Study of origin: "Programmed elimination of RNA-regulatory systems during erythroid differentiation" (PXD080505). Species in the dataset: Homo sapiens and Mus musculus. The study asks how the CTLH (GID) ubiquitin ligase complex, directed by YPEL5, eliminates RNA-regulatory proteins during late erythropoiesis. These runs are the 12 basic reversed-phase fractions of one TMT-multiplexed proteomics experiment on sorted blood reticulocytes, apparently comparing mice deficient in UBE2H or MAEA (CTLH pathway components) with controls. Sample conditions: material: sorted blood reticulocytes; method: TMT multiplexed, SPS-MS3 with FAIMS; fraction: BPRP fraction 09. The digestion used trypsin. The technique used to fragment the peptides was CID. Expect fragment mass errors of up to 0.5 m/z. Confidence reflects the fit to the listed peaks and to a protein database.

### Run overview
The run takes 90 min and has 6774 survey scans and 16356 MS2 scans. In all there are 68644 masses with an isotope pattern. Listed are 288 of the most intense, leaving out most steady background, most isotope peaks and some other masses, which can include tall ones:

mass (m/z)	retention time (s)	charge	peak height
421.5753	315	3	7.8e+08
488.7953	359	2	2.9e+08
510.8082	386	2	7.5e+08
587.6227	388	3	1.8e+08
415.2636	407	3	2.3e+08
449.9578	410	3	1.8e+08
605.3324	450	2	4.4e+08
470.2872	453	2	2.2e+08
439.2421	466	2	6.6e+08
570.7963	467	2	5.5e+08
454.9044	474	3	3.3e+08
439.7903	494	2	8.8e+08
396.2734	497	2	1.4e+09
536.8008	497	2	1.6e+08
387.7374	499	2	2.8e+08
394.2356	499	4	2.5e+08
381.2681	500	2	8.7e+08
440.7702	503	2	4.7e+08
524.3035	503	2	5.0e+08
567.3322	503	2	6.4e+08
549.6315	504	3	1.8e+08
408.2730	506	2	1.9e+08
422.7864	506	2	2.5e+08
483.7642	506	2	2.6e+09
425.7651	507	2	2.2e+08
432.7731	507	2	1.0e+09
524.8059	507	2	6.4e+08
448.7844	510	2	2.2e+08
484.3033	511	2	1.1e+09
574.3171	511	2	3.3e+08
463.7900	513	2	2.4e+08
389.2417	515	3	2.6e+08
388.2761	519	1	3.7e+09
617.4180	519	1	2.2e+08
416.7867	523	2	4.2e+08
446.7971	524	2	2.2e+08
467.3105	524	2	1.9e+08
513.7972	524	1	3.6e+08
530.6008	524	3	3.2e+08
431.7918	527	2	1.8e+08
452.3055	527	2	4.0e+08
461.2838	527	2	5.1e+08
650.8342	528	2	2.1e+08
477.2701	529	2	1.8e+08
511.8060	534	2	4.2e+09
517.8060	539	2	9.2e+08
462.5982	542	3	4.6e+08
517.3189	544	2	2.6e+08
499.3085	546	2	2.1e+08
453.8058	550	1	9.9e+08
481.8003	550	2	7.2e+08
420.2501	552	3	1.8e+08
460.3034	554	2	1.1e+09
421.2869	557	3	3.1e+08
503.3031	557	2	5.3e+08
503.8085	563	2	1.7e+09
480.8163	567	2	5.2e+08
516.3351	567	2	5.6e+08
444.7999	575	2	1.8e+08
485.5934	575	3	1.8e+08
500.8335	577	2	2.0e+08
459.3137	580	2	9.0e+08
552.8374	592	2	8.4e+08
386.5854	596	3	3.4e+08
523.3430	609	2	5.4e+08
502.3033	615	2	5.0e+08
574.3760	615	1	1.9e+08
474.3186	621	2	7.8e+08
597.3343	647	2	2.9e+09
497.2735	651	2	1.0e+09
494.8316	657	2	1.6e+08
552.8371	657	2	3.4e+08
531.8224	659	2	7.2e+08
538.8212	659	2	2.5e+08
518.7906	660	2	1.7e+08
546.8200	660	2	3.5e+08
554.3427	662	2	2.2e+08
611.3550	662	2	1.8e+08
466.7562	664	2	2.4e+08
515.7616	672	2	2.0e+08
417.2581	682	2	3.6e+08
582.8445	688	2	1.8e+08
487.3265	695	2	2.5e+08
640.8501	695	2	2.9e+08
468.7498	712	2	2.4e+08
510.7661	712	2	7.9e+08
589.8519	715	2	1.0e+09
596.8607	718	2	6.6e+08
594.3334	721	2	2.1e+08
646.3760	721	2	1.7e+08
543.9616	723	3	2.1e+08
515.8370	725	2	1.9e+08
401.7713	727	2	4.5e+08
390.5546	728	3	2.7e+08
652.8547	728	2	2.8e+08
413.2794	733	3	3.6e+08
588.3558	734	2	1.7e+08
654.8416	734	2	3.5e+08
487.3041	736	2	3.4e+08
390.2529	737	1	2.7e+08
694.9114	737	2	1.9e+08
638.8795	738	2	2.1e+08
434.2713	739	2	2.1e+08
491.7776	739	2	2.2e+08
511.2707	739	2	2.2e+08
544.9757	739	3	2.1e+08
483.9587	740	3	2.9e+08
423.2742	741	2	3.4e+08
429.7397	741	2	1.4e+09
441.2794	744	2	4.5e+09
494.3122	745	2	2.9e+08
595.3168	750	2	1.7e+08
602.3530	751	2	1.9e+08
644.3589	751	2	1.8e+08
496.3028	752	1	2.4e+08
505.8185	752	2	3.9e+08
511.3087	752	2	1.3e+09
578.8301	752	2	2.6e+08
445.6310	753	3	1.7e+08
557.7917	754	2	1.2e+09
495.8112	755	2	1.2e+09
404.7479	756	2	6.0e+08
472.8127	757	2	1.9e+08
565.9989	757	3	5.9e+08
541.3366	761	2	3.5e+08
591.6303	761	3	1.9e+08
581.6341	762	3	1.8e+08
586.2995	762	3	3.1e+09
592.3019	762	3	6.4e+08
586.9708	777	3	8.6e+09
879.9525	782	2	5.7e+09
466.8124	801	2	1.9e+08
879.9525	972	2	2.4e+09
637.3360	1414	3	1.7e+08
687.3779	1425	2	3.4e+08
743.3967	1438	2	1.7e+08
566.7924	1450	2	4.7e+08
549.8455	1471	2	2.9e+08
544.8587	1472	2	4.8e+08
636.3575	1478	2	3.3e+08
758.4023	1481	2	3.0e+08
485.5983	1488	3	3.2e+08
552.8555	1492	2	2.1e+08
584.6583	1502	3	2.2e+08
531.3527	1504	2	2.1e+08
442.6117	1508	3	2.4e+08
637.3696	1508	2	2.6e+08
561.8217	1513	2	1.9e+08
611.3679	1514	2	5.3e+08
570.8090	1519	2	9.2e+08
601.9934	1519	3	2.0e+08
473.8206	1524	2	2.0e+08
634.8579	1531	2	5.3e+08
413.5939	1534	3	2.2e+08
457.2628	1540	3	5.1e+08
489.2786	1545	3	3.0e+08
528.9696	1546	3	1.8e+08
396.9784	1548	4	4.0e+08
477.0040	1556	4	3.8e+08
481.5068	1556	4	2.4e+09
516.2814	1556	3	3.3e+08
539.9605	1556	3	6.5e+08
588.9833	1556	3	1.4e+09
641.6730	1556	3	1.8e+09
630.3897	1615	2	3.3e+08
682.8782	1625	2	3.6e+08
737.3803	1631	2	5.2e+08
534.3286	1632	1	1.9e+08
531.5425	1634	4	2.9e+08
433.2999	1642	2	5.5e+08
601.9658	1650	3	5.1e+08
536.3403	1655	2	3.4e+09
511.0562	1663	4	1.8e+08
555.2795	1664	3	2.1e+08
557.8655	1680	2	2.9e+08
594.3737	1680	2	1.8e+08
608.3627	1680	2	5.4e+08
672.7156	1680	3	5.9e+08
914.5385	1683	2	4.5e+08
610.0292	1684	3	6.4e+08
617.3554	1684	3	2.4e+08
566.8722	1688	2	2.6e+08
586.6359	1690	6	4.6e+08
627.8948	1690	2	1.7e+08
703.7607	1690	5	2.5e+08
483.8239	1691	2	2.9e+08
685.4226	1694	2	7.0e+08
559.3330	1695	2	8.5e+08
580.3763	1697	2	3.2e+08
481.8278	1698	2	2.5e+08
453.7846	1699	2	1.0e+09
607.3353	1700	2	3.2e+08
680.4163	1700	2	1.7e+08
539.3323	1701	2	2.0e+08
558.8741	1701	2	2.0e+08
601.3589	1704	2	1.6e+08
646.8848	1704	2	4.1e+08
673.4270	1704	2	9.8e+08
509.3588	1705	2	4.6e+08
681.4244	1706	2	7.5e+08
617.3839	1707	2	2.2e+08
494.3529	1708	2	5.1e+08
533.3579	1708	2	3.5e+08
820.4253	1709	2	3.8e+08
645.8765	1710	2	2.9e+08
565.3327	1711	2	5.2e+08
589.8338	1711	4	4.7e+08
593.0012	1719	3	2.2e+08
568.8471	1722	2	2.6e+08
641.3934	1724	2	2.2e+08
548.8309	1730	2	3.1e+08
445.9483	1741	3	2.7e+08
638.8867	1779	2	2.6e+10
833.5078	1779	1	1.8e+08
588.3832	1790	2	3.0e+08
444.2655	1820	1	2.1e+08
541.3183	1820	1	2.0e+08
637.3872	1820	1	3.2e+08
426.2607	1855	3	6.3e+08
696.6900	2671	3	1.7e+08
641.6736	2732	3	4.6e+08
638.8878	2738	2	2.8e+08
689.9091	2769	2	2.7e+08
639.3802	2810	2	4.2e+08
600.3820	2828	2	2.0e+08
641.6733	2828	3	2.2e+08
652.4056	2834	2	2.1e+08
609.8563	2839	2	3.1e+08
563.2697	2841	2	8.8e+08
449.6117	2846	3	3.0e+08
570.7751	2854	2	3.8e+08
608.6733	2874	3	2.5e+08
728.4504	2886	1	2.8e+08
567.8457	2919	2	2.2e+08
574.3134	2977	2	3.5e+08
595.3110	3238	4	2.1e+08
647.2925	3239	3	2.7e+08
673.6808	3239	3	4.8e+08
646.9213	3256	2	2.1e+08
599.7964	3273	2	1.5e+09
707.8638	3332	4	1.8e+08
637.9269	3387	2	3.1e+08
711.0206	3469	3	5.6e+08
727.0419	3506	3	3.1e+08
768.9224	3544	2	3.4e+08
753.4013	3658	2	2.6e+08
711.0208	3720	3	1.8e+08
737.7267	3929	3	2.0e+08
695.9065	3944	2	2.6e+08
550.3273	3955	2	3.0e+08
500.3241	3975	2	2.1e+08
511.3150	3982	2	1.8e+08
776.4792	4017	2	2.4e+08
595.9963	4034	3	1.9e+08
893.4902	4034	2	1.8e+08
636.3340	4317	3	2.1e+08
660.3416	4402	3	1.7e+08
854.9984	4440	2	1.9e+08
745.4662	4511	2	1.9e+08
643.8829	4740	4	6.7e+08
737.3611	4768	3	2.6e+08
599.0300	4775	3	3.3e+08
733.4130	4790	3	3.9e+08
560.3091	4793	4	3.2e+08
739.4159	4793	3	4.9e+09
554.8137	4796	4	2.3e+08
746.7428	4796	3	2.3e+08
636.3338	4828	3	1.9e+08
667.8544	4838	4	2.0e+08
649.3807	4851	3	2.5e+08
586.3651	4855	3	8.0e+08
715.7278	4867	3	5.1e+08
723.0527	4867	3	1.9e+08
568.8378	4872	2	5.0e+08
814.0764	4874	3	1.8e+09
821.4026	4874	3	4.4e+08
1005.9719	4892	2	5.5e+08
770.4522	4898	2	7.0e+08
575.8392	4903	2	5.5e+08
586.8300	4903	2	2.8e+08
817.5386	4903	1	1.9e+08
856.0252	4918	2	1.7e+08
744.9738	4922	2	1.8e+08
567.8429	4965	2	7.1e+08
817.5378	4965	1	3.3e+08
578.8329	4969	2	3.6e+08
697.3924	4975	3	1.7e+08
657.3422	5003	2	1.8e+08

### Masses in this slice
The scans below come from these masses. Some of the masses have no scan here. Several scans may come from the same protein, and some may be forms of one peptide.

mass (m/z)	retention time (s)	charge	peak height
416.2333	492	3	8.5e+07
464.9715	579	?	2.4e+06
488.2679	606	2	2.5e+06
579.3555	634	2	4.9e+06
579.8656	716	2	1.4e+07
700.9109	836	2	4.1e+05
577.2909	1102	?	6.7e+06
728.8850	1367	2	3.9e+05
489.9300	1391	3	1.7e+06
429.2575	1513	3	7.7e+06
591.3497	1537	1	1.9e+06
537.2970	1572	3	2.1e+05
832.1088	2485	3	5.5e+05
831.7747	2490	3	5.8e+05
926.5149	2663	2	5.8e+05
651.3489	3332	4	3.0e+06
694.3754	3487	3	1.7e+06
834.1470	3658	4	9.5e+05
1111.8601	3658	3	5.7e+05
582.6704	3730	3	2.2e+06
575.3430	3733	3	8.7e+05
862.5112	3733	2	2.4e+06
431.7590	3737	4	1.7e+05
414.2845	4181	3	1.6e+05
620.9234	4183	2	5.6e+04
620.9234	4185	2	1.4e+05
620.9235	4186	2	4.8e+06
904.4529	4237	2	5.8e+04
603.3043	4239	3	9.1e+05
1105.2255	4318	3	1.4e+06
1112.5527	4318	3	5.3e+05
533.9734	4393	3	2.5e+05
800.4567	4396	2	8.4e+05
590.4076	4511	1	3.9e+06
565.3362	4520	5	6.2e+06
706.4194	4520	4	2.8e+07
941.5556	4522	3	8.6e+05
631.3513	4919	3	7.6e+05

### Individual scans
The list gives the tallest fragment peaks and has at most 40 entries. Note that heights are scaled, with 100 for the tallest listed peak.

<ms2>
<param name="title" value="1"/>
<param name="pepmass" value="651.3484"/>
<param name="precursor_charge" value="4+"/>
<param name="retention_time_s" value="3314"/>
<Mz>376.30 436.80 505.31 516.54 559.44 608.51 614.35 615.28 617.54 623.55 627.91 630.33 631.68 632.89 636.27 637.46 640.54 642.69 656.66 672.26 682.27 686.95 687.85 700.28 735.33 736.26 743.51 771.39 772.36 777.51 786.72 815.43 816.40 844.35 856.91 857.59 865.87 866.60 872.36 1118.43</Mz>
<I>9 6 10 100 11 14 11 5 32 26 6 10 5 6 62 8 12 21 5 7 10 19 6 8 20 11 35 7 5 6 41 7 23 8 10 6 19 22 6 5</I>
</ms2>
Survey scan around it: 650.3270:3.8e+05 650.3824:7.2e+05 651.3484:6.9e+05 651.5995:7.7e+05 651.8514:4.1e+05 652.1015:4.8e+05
Marked peaks: y4 376.30, y8++ 436.80, y5 505.31, b3 or y11++ 559.44, b13+++ 623.55, b7++ 630.33, y6 636.27, y6 isotope 637.46, b14+++ 656.66, y13++ 672.26, y17+++ 682.27, b8++ 686.95, b15+++ 700.28, y7 735.33, y7 isotope 736.26, b9++ or b16+++ 743.51, y15-H2O++ 777.51, y15++ 786.72, b11++ 815.43, y16++ 844.35, b12++ 865.87, y8 872.36
Best candidate: (tmt)-TLDK(tmt)DPMLLSGTHVMEGSGR, very strong

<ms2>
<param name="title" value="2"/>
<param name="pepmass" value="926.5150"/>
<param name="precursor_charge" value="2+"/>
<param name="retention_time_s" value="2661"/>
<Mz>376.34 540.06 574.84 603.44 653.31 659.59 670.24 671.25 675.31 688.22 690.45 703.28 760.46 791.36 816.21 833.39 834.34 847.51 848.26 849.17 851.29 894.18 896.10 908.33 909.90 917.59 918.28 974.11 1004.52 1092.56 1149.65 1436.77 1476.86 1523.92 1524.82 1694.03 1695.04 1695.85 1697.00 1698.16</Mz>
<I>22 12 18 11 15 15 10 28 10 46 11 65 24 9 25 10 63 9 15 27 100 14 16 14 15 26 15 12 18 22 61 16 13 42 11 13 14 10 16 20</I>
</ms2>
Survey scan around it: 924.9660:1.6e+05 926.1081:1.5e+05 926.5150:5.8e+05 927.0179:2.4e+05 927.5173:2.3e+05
Marked peaks: y1 376.34, y3 603.44, a5 675.31, y4 690.45, b5 703.28, b6 760.46, y5 791.36, precursor-H2O++ 917.59, b8 1004.52, y8 1092.56, y9 1149.65, y12 1436.77, b13 1476.86, y13 1523.92, y13 isotope 1524.82
Best candidate: (tmt)-VSGTEGPFGTSNIK(tmt), very strong

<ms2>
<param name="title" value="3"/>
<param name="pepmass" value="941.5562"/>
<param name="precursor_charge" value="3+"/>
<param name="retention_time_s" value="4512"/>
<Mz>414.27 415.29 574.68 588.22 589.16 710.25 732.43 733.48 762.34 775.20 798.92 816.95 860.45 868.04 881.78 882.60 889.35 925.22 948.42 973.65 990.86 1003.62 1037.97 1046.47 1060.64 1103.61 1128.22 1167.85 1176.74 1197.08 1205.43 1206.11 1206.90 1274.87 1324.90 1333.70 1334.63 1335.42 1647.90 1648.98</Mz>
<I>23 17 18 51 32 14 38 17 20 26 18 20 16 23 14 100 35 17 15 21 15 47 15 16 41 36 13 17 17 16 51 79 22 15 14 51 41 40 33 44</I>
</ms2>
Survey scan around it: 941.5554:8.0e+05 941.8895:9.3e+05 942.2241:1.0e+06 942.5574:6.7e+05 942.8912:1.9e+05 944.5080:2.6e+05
Marked peaks: b2 414.27, y5 732.43, y5 isotope 733.48, b10++ 775.20, y6 860.45, b15++ 1046.47, y8 1060.64, b16++ 1103.61, y16++ 1128.22, y18++ 1205.43, y10 1274.87, y13 1647.90
Best candidate: (tmt)-ALPGHLK(tmt)PFETLLSQNQGGK(tmt), strong

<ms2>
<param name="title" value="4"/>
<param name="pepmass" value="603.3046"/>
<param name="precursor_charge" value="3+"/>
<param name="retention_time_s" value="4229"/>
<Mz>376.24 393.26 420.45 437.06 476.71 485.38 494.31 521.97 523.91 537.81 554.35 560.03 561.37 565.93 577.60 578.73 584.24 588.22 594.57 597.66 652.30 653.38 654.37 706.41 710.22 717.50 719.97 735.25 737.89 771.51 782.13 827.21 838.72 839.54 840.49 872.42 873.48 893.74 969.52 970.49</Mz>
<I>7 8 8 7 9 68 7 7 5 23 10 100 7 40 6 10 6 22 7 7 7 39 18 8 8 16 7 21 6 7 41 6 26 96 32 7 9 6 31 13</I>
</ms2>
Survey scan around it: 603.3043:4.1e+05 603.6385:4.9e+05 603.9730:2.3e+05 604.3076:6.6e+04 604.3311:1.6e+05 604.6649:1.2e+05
Marked peaks: b1 393.26, y8-NH3++ or y8-H2O++ 476.71, y8++ 485.38, y9++ 578.73, b3 653.38, b3 isotope 654.37, b9++ 706.41, y6 735.25, b10++ 782.13, b11++ 838.72, y7 872.42, y8 969.52, y8 isotope 970.49
Best candidate: (tmt)-YPYWPHQPIENL with a sodium ion in place of a proton (+21.982 Da); the site is not settled, strong

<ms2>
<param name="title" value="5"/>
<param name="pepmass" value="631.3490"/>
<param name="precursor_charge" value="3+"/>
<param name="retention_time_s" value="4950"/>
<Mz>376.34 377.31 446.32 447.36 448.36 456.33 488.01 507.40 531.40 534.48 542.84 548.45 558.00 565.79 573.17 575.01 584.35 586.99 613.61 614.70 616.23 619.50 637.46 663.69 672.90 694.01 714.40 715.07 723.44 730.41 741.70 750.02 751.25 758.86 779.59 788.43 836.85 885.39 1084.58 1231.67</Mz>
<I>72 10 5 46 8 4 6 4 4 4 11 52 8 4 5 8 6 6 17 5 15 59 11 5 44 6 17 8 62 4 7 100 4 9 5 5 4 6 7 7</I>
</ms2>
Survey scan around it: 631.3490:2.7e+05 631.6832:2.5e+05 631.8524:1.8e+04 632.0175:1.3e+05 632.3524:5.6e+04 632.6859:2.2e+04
Marked peaks: y1 376.34, y1 isotope 377.31, y2 447.36, y2 isotope 448.36, b10++ 507.40, y3-NH3 531.40, b11++ 542.84, y3 548.45, b6-NH3 584.35, b12++ 616.23, y10-H2O++ 637.46, b13++ 672.90, y11-H2O++ 694.01, b14-H2O++ 714.40, b14++ 723.44, b7 730.41, b15-H2O++ 750.02, b15++ 758.86, y13-H2O++ 779.59, y13++ 788.43, b11 1084.58, b12 1231.67
Best candidate: DSNGNLELAVAFLTAK(tmt), very strong

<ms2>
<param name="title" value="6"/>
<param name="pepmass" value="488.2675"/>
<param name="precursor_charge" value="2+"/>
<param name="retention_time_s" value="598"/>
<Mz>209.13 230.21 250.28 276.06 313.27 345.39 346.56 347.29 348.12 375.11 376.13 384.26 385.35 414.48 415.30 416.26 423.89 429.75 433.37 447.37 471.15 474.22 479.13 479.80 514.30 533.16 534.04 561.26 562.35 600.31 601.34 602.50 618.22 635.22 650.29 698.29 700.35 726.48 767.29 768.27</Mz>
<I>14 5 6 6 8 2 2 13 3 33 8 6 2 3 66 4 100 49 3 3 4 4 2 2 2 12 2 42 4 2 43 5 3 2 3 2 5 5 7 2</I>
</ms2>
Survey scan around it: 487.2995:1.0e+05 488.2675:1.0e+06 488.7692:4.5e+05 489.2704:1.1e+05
Marked peaks: -
Best candidate: unknown

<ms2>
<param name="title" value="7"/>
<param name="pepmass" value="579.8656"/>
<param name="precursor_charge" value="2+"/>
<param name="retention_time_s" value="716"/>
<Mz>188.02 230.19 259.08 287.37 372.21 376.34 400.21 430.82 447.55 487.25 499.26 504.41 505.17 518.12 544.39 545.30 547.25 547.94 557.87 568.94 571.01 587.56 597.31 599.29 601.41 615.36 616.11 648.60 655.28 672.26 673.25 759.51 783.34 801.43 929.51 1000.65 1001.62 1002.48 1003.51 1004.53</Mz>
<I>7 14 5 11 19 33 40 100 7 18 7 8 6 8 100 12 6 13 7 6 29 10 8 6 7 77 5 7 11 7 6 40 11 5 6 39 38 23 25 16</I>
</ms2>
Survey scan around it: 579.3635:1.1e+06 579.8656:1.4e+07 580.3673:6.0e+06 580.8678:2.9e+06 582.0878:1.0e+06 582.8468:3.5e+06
Marked peaks: a1 259.08, b1 287.37, a2 372.21, y1 376.34, b2 400.21, y2 447.55, b3 487.25, y3 544.39, y3 isotope 545.30, precursor-H2O++ 571.01, b4-H2O 597.31, b4 615.36, y4-NH3 655.28, y4 672.26, y5 759.51, b6 783.34
Best candidate: (tmt)-GLSQPAK(tmt), very strong

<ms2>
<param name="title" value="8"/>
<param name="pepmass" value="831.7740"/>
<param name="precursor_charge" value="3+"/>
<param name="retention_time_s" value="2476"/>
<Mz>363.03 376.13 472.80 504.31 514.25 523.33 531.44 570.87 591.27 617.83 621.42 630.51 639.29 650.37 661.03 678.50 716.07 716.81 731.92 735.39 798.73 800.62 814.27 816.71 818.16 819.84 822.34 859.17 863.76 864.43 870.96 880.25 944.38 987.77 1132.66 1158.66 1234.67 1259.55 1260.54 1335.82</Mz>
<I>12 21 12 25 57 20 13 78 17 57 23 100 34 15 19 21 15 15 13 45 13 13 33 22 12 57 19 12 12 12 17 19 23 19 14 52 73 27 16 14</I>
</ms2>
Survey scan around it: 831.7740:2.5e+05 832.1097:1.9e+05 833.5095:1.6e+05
Marked peaks: y1 376.13, b7++ 472.80, y2 504.31, b8++ 523.33, y3 591.27, y10++ 617.83, b10-H2O++ 621.42, b10++ 630.51, y4 678.50, y12-H2O++ 716.07, y5 735.39, y6 822.34, b15-H2O++ 870.96, b15++ 880.25, b7 944.38, b9 1158.66, y10 1234.67, b10 1259.55, b10 isotope 1260.54, y11 1335.82
Best candidate: (tmt)-EGTVEAQTLTPSDLSGSSQK(tmt), very strong

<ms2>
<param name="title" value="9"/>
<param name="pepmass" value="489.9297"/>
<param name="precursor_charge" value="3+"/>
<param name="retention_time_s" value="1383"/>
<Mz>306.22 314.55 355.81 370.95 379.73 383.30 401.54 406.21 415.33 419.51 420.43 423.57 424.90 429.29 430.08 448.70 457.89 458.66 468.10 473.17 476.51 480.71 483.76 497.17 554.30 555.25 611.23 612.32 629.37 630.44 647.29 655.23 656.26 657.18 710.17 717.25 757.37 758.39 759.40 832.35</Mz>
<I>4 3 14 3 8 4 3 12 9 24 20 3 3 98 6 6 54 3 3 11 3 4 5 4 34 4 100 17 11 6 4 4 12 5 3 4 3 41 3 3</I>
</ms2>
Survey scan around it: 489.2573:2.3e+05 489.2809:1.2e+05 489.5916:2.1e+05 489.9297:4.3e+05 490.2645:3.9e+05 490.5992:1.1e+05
Marked peaks: y6++ 355.81, b5++ 379.73, y7++ or b6++ 429.29, y8++ 457.89, b7++ 473.17, b3 554.30, b3 isotope 555.25, y5 or b4 611.23, b10++ 647.29, y6 710.17, b5 758.39, b5 isotope 759.40
Best candidate: (tmt)-QPVGFVSFDSR, weak

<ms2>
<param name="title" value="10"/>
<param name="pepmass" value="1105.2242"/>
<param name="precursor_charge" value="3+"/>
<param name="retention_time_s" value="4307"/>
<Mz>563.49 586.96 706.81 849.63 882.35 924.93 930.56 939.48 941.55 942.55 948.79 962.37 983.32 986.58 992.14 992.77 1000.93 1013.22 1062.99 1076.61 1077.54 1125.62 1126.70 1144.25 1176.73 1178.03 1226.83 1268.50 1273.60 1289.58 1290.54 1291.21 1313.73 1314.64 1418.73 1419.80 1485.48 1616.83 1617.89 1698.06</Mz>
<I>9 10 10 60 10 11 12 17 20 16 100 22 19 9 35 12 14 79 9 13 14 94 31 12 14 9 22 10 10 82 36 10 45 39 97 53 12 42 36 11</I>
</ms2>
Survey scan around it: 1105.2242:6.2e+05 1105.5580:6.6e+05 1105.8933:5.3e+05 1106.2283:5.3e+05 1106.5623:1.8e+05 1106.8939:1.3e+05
Marked peaks: y11++ 563.49, y14++ 706.81, y17++ 849.63, y19-H2O++ 939.48, y9 941.55, y19++ 948.79, b7 962.37, b18-H2O++ 992.14, b18++ 1000.93, y20++ 1013.22, y21++ 1062.99, b8 1076.61, y11 1125.62, y11 isotope 1126.70, y24++ 1176.73, b22-H2O++ 1178.03, y12 or b23-H2O++ 1226.83, b11 1289.58, b11 isotope 1290.54, y13 1313.73, b12 1418.73, b12 isotope 1419.80, y30++ or b28++ 1485.48, b14 1616.83, b14 isotope 1617.89, y17 1698.06
Best candidate: (tmt)-DTSSNDINGGVEPTPSTVSTPSPSADLLGLR, strong

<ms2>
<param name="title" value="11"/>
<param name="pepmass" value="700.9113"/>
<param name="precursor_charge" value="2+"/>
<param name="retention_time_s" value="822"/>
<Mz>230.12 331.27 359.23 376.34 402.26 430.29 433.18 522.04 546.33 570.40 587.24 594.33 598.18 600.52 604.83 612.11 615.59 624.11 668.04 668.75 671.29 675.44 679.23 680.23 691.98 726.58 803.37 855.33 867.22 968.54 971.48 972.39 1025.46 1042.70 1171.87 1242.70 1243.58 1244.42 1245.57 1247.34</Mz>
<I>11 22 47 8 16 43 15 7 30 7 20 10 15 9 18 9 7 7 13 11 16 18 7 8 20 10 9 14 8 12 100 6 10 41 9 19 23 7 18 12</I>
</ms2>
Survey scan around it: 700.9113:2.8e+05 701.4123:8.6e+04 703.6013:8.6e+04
Marked peaks: a1 331.27, b1 359.23, y1 376.34, a2 or y5++ 402.26, b2 430.29, y2 433.18, y8++ 522.04, y3 546.33, a4 570.40, b4 598.18, y4 675.44, precursor-H2O++ 691.98, b5 726.58, y5 803.37, b6 855.33, b7 968.54, y7 971.48, y7 isotope 972.39, b8 1025.46, y8 1042.70
Best candidate: (tmt)-EAPAQELGK(tmt), very strong

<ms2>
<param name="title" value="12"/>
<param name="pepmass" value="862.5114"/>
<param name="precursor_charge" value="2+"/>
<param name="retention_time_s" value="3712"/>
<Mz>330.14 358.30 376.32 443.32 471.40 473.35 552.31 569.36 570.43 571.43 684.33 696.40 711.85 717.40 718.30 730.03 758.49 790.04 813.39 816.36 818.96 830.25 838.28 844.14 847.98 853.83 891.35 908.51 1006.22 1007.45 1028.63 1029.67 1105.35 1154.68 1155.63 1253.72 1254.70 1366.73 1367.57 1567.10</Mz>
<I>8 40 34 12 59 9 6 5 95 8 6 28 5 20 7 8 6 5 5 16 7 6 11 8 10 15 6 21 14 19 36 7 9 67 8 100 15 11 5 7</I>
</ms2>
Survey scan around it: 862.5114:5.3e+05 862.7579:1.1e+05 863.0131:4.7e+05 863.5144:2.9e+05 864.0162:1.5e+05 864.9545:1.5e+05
Marked peaks: a1 330.14, b1 or y1-H2O 358.30, y1 376.32, a2 443.32, b2 471.40, y2 473.35, y3-H2O 552.31, y3 570.43, y3 isotope 571.43, b4 696.40, y4 717.40, y4 isotope 718.30, y5 816.36, precursor-H2O++ 853.83, b6-NH3 891.35, b6 908.51, b7 1007.45, y7 1028.63, y7 isotope 1029.67, b8 1154.68, b8 isotope 1155.63, y9 1253.72, y9 isotope 1254.70, y10 1366.73, y10 isotope 1367.57
Best candidate: (tmt)-QIPQPDVFPPK(tmt), very strong

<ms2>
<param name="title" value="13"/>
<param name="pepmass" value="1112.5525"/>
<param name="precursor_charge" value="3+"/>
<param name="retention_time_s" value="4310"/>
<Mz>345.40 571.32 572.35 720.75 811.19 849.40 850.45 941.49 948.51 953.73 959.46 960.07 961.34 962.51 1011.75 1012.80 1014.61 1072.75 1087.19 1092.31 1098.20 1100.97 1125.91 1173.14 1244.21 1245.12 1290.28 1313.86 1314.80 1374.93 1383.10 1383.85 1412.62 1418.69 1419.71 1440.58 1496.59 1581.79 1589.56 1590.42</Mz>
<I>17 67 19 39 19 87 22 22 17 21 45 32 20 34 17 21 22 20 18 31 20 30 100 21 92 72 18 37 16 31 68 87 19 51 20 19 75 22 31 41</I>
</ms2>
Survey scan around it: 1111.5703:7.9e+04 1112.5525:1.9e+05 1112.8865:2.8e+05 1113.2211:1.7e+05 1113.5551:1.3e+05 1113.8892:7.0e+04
Marked peaks: -
Best candidate: none found

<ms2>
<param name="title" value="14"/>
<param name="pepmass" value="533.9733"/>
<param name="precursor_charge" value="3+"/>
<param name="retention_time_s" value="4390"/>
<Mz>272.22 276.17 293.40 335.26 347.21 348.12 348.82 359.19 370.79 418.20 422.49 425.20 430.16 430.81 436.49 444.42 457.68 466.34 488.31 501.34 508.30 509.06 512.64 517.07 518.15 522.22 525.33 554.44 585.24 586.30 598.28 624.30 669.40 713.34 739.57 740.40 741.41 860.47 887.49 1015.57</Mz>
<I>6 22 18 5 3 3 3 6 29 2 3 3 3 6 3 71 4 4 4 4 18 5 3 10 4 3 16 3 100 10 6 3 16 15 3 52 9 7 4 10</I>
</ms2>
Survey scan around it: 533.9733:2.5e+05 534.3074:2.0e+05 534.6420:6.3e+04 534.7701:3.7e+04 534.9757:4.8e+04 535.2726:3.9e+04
Marked peaks: y2 272.22, y5++ 293.40, y3 359.19, b6++ 370.79, y7++ 430.81, b7++ 444.42, y8++ 466.34, y4 488.31, b8++ 508.30, y5 585.24, y5 isotope 586.30, b4 598.28, b5 669.40, y6 713.34, b6 740.40, b6 isotope 741.41, y7 860.47, b7 887.49, b8 1015.57
Best candidate: (tmt)-AALLAAFQPESPR, very strong

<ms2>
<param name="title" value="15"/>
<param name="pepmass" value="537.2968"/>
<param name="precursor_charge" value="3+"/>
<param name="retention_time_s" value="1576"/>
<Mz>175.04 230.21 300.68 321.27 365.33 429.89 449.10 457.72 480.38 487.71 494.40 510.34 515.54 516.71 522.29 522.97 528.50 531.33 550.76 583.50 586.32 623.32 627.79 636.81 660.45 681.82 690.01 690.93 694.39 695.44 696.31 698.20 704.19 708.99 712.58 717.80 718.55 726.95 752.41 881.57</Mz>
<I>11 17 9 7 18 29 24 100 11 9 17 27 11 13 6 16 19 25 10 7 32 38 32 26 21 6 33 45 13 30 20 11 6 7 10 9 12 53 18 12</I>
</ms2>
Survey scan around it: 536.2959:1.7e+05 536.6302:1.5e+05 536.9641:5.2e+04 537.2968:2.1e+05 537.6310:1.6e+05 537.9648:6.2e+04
Marked peaks: y1 175.04, b3++ 300.68, y2-NH3 321.27, b4++ 365.33, b5++ 429.89, b6++ 494.40, y4 510.34, precursor-H2O+++ 531.33, b7++ 550.76, b3-NH3 583.50, b8++ 586.32, y5 623.32, b9-H2O++ 627.79, b9++ 636.81, b10++ 718.55, y6 752.41, y7 881.57
Best candidate: (tmt)-TRLEQ(deam)EIATYR, very strong

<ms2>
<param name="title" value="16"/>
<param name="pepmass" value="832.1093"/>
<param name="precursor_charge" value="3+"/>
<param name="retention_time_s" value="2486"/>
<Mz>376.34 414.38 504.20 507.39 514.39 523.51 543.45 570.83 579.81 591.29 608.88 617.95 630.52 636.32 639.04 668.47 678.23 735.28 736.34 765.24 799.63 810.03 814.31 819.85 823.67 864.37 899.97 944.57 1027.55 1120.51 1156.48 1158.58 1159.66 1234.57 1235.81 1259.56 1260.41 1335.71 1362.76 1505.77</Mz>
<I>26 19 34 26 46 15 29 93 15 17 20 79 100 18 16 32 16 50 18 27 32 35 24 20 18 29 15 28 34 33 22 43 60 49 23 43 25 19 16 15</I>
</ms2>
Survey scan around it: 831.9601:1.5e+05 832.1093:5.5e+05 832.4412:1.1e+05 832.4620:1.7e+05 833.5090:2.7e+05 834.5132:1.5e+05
Marked peaks: y1 376.34, y2 504.20, b9++ 579.81, y3 591.29, y10-H2O++ 608.88, y10++ 617.95, b10++ 630.52, y11++ 668.47, y4 678.23, y5 735.28, y5 isotope 736.34, b7 944.57, b8-H2O 1027.55, y9-NH3 1120.51, b9 1158.58, y10 1234.57, b10 1259.56, b10 isotope 1260.41, y11 1335.71
Best candidate: (tmt)-EGTVEAQTLTPSDLSGSSQK(tmt) as its M+1 isotope, strong

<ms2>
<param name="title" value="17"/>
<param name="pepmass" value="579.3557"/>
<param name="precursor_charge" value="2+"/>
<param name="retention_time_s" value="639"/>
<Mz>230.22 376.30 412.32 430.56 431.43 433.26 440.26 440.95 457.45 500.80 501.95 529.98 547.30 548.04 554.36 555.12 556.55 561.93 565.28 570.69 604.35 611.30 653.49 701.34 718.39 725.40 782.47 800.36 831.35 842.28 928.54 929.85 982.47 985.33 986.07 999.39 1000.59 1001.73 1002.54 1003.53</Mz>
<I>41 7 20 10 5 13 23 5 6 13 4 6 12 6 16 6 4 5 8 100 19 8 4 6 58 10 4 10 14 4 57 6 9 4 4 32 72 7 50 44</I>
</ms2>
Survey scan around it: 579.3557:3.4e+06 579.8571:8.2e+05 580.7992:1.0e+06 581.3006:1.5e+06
Marked peaks: y1 376.30, a2 412.32, y2 433.26, b2 440.26, y3 547.30, b3 554.36, precursor-H2O++ 570.69, y4 604.35, b4 611.30, y5-NH3 701.34, y5 718.39, b5 725.40, b6 782.47, y6 831.35
Best candidate: (tmt)-PINGNGK(tmt), very strong

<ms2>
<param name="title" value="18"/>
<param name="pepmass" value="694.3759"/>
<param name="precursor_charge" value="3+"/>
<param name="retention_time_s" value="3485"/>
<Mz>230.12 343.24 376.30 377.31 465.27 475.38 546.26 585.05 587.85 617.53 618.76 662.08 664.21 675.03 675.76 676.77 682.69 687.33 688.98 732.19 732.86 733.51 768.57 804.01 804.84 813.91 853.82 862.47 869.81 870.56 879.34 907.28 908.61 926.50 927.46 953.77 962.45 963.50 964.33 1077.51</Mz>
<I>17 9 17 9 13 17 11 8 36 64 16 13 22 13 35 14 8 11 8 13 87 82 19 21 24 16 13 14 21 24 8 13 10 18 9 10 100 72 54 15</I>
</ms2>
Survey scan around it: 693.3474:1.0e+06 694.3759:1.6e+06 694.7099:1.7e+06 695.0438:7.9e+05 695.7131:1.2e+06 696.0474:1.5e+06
Marked peaks: b1 343.24, y1 376.30, y2 475.38, y3 546.26, y9++ 587.85, y4 617.53, b10++ 732.86, b11++ 768.57, b12++ 804.01, b13++ 853.82, y13++ 869.81, a5 879.34, y8 1077.51
Best candidate: (tmt)-LLQC(cam)YPPPEDAAVK(tmt) with a sodium ion in place of a proton (+21.982 Da) (unlocalised), strong

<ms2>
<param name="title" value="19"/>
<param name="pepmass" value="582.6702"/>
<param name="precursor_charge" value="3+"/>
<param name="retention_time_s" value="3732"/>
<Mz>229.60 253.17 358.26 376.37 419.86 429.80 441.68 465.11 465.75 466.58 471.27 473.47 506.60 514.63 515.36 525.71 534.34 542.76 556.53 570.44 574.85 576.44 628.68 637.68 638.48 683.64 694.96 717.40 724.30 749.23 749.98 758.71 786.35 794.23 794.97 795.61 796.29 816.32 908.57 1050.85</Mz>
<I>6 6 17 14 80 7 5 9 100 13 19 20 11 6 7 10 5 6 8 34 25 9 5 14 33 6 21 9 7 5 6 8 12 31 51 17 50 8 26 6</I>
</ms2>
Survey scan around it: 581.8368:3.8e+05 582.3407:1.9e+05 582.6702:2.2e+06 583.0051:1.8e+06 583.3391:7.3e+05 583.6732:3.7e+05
Relative to scan 12, this peptide measures about 21.98 Da heavier. Recurring here: that scan's b2, y1, y2, y3, y4 and y5. Moved by the same mass: that scan's y7 to 1050.85.
Marked peaks: b1 358.26, y1 376.37, b6++ 465.75, b2 471.27, y2 473.47, b7-H2O++ 506.60, b7++ 515.36, y7++ 525.71, y3 570.44, b9++ 637.68, y9++ 638.48, y10++ 694.96, y4 717.40, y5 816.32, y7 1050.85
Best candidate: (tmt)-QIPQPDVFPPK(tmt) with a sodium ion in place of a proton (+21.982 Da); the site is not settled, strong

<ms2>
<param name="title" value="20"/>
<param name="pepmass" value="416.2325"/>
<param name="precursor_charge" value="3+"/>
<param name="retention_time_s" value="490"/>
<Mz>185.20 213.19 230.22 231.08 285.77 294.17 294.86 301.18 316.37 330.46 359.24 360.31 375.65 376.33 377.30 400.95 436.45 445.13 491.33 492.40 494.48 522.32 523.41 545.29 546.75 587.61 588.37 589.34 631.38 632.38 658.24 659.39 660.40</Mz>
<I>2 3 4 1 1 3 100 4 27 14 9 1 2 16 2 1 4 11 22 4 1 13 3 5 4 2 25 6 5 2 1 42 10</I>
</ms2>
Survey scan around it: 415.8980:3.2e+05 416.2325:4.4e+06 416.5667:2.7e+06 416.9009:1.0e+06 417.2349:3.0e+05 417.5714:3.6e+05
Marked peaks: b3++ 294.86, y4++ 330.46, y1-NH3 359.24, y1-NH3 isotope 360.31, y1 376.33, y1 isotope 377.30, b6++ 436.45, a2 445.13, b3 588.37, b3 isotope 589.34, y4 659.39, y4 isotope 660.40
Best candidate: (tmt)-WGDDAPK(tmt), moderate

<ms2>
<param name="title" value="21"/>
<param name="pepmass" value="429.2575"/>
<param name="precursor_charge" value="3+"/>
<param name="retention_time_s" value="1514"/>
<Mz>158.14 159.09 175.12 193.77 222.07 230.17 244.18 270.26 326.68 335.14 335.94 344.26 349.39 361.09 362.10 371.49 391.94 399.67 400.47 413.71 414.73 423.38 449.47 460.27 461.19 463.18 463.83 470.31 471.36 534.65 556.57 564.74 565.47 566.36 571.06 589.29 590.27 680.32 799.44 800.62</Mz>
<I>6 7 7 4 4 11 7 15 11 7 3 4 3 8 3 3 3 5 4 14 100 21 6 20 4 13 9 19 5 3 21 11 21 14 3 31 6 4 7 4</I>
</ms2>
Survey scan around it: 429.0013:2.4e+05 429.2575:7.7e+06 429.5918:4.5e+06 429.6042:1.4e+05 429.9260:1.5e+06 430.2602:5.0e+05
Marked peaks: y1-NH3 158.14, imm. W 159.09, y1 175.12, b1++ 193.77, b2++ 244.18, y2-NH3 344.26, b4++ 349.39, y2 361.09, b5++ 413.71, precursor-H2O+++ 423.38, y3 460.27, y3 isotope 461.19, b6++ 463.18, b2-NH3 470.31, b2-NH3 isotope 471.36, b7++ 556.57, y4 589.29, y4 isotope 590.27, y6 799.44, y6 isotope 800.62
Best candidate: (tmt)-RTPIEVWR, very strong

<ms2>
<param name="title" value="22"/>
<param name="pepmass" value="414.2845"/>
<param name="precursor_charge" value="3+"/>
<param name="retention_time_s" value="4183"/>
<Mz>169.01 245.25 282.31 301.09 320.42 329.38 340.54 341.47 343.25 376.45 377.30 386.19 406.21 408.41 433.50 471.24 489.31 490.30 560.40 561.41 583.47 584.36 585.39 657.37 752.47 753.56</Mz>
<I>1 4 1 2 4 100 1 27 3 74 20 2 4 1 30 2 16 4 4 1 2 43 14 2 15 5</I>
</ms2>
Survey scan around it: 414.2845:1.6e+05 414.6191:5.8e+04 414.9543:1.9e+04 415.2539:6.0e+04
Marked peaks: y2++ 245.25, y4++ 329.38, b5++ 341.47, y1 or b6++ 376.45, b7++ 433.50, y2 489.31, y2 isotope 490.30, y3 560.40, y3 isotope 561.41, b4 584.36, b4 isotope 585.39, b6 752.47, b6 isotope 753.56
Best candidate: (tmt)-ALLGPALK(tmt), very strong

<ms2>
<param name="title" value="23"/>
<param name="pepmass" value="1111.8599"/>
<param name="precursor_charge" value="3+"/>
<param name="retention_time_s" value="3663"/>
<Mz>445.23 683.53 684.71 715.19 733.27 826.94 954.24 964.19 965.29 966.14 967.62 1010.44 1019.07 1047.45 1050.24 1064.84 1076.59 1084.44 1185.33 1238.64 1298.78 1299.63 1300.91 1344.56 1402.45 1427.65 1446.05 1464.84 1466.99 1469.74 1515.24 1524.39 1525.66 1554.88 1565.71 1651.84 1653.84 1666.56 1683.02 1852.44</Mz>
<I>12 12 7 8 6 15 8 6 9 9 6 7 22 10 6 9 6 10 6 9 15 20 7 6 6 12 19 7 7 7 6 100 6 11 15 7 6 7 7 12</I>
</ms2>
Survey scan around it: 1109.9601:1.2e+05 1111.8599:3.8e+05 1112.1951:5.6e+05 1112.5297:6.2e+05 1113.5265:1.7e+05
Marked peaks: b2 445.23, b17++ 954.24, y8 965.29, b8 1010.44, b19++ 1047.45, b21++ 1185.33, y11 1298.78, b24++ 1344.56, y12 1427.65, b13-H2O 1464.84, y14 1651.84, b15 1683.02
Best candidate: (tmt)-TNPPGQSVSANTVAESHEGEFGC(cam)TLMDLR, strong

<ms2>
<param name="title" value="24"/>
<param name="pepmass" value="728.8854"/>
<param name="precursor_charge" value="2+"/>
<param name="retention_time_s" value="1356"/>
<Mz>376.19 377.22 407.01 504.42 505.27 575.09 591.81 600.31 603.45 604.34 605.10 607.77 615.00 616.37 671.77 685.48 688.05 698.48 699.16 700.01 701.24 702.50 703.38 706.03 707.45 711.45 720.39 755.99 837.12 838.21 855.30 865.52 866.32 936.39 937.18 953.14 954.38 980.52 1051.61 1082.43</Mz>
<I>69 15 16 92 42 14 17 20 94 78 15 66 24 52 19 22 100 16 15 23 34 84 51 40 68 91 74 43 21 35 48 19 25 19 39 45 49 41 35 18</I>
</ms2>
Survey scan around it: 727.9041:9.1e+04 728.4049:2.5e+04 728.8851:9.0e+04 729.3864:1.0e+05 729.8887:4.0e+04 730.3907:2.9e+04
Marked peaks: y1 376.19, y1 isotope 377.22, b3 407.01, y2 504.42, y2 isotope 505.27, b5-NH3 575.09, y3 603.45, y9++ 671.77, y4-NH3 685.48, y4 702.50, y5 865.52, b8-NH3 936.39
Best candidate: DQYANYVVQK(tmt), very strong

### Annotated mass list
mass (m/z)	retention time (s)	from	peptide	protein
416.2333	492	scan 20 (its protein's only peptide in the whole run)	(tmt)-WGDDAPK(tmt) (uncertain)	Ints4, if the peptide is right (rests on one peptide)
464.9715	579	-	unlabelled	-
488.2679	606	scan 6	unlabelled	-
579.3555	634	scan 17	(tmt)-PINGNGK(tmt)	Gstp1 (or a close relative)
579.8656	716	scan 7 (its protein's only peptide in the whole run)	(tmt)-GLSQPAK(tmt)	Micall2 (rests on one peptide)
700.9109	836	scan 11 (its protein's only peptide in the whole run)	(tmt)-EAPAQELGK(tmt)	Vps13a (rests on one peptide)
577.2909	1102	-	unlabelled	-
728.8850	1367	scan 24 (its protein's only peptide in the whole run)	DQYANYVVQK(tmt)	Pum1 (or a close relative) (rests on one peptide)
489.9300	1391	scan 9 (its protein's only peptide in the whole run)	(tmt)-QPVGFVSFDSR (only a guess)	Rbpms, if the peptide is right (rests on one peptide)
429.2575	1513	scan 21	(tmt)-RTPIEVWR	Usp25
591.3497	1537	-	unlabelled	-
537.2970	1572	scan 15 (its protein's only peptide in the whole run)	(tmt)-TRLEQ(deam)EIATYR	Krt17 (or a close relative), a contaminant (rests on one peptide)
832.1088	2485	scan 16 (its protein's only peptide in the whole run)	(tmt)-EGTVEAQTLTPSDLSGSSQK(tmt) as its M+1 isotope	Fam193b (rests on one peptide)
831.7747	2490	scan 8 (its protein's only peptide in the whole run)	(tmt)-EGTVEAQTLTPSDLSGSSQK(tmt)	Fam193b (rests on one peptide)
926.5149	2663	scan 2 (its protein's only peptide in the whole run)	(tmt)-VSGTEGPFGTSNIK(tmt)	Nisch (rests on one peptide)
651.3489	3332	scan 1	(tmt)-TLDK(tmt)DPMLLSGTHVMEGSGR	Atp2b4
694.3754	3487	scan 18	(tmt)-LLQC(cam)YPPPEDAAVK(tmt), carrying a sodium ion in place of a proton (+21.982 Da) at an undetermined site	Ap2a1
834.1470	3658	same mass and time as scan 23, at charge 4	(tmt)-TNPPGQSVSANTVAESHEGEFGC(cam)TLMDLR	Atp2b4
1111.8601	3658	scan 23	(tmt)-TNPPGQSVSANTVAESHEGEFGC(cam)TLMDLR	Atp2b4
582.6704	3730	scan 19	(tmt)-QIPQPDVFPPK(tmt), carrying a sodium ion in place of a proton (+21.982 Da) at an undetermined site	Atp2b4
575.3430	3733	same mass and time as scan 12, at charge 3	(tmt)-QIPQPDVFPPK(tmt)	Atp2b4
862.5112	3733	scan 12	(tmt)-QIPQPDVFPPK(tmt)	Atp2b4
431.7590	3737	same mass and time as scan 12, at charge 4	(tmt)-QIPQPDVFPPK(tmt)	Atp2b4
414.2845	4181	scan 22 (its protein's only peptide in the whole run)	(tmt)-ALLGPALK(tmt)	Rfc2 (rests on one peptide)
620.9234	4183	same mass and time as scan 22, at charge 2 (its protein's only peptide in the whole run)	(tmt)-ALLGPALK(tmt)	Rfc2 (rests on one peptide)
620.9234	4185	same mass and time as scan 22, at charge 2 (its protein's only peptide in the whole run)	(tmt)-ALLGPALK(tmt)	Rfc2 (rests on one peptide)
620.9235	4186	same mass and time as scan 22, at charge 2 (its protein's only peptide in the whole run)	(tmt)-ALLGPALK(tmt)	Rfc2 (rests on one peptide)
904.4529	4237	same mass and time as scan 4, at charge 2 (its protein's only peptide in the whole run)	(tmt)-YPYWPHQPIENL and a sodium ion in place of a proton (+21.982 Da), position not fixed by the fragments	Atp5pd (rests on one peptide)
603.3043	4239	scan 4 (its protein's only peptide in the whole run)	(tmt)-YPYWPHQPIENL, carrying a sodium ion in place of a proton (+21.982 Da) at an undetermined site	Atp5pd (rests on one peptide)
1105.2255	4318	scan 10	(tmt)-DTSSNDINGGVEPTPSTVSTPSPSADLLGLR	Ap2a1
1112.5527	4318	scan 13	unlabelled	-
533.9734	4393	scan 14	(tmt)-AALLAAFQPESPR	Dop1b
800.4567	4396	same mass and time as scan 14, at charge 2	(tmt)-AALLAAFQPESPR	Dop1b
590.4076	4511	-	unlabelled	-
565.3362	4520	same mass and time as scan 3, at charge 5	(tmt)-ALPGHLK(tmt)PFETLLSQNQGGK(tmt)	Gstp1 (or a close relative)
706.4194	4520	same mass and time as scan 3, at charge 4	(tmt)-ALPGHLK(tmt)PFETLLSQNQGGK(tmt)	Gstp1 (or a close relative)
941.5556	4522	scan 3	(tmt)-ALPGHLK(tmt)PFETLLSQNQGGK(tmt)	Gstp1 (or a close relative)
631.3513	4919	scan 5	DSNGNLELAVAFLTAK(tmt)	Usp25

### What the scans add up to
- Scans 1, 12, 19 and 23: 3 peptides of Plasma membrane calcium-transporting ATPase 4 (Atp2b4, Q6Q477). These scans cover residues 2-30, 249-268 and 490-500 of its 1205 residues.
- Scans 3 and 17: 2 peptides of Glutathione S-transferase P 1 (Gstp1, P19157). These scans cover residues 122-141 and 203-209 of its 210 residues. Each could also come from a close relative.
- Scans 5 and 21: 2 peptides of Ubiquitin carboxyl-terminal hydrolase 25 (Usp25, P57080). These scans cover residues 42-57 and 146-153 of its 1055 residues.
- Scans 10 and 18: 2 peptides of AP-2 complex subunit alpha-1 (Ap2a1, P17426). These scans cover residues 264-277 and 634-664 of its 977 residues.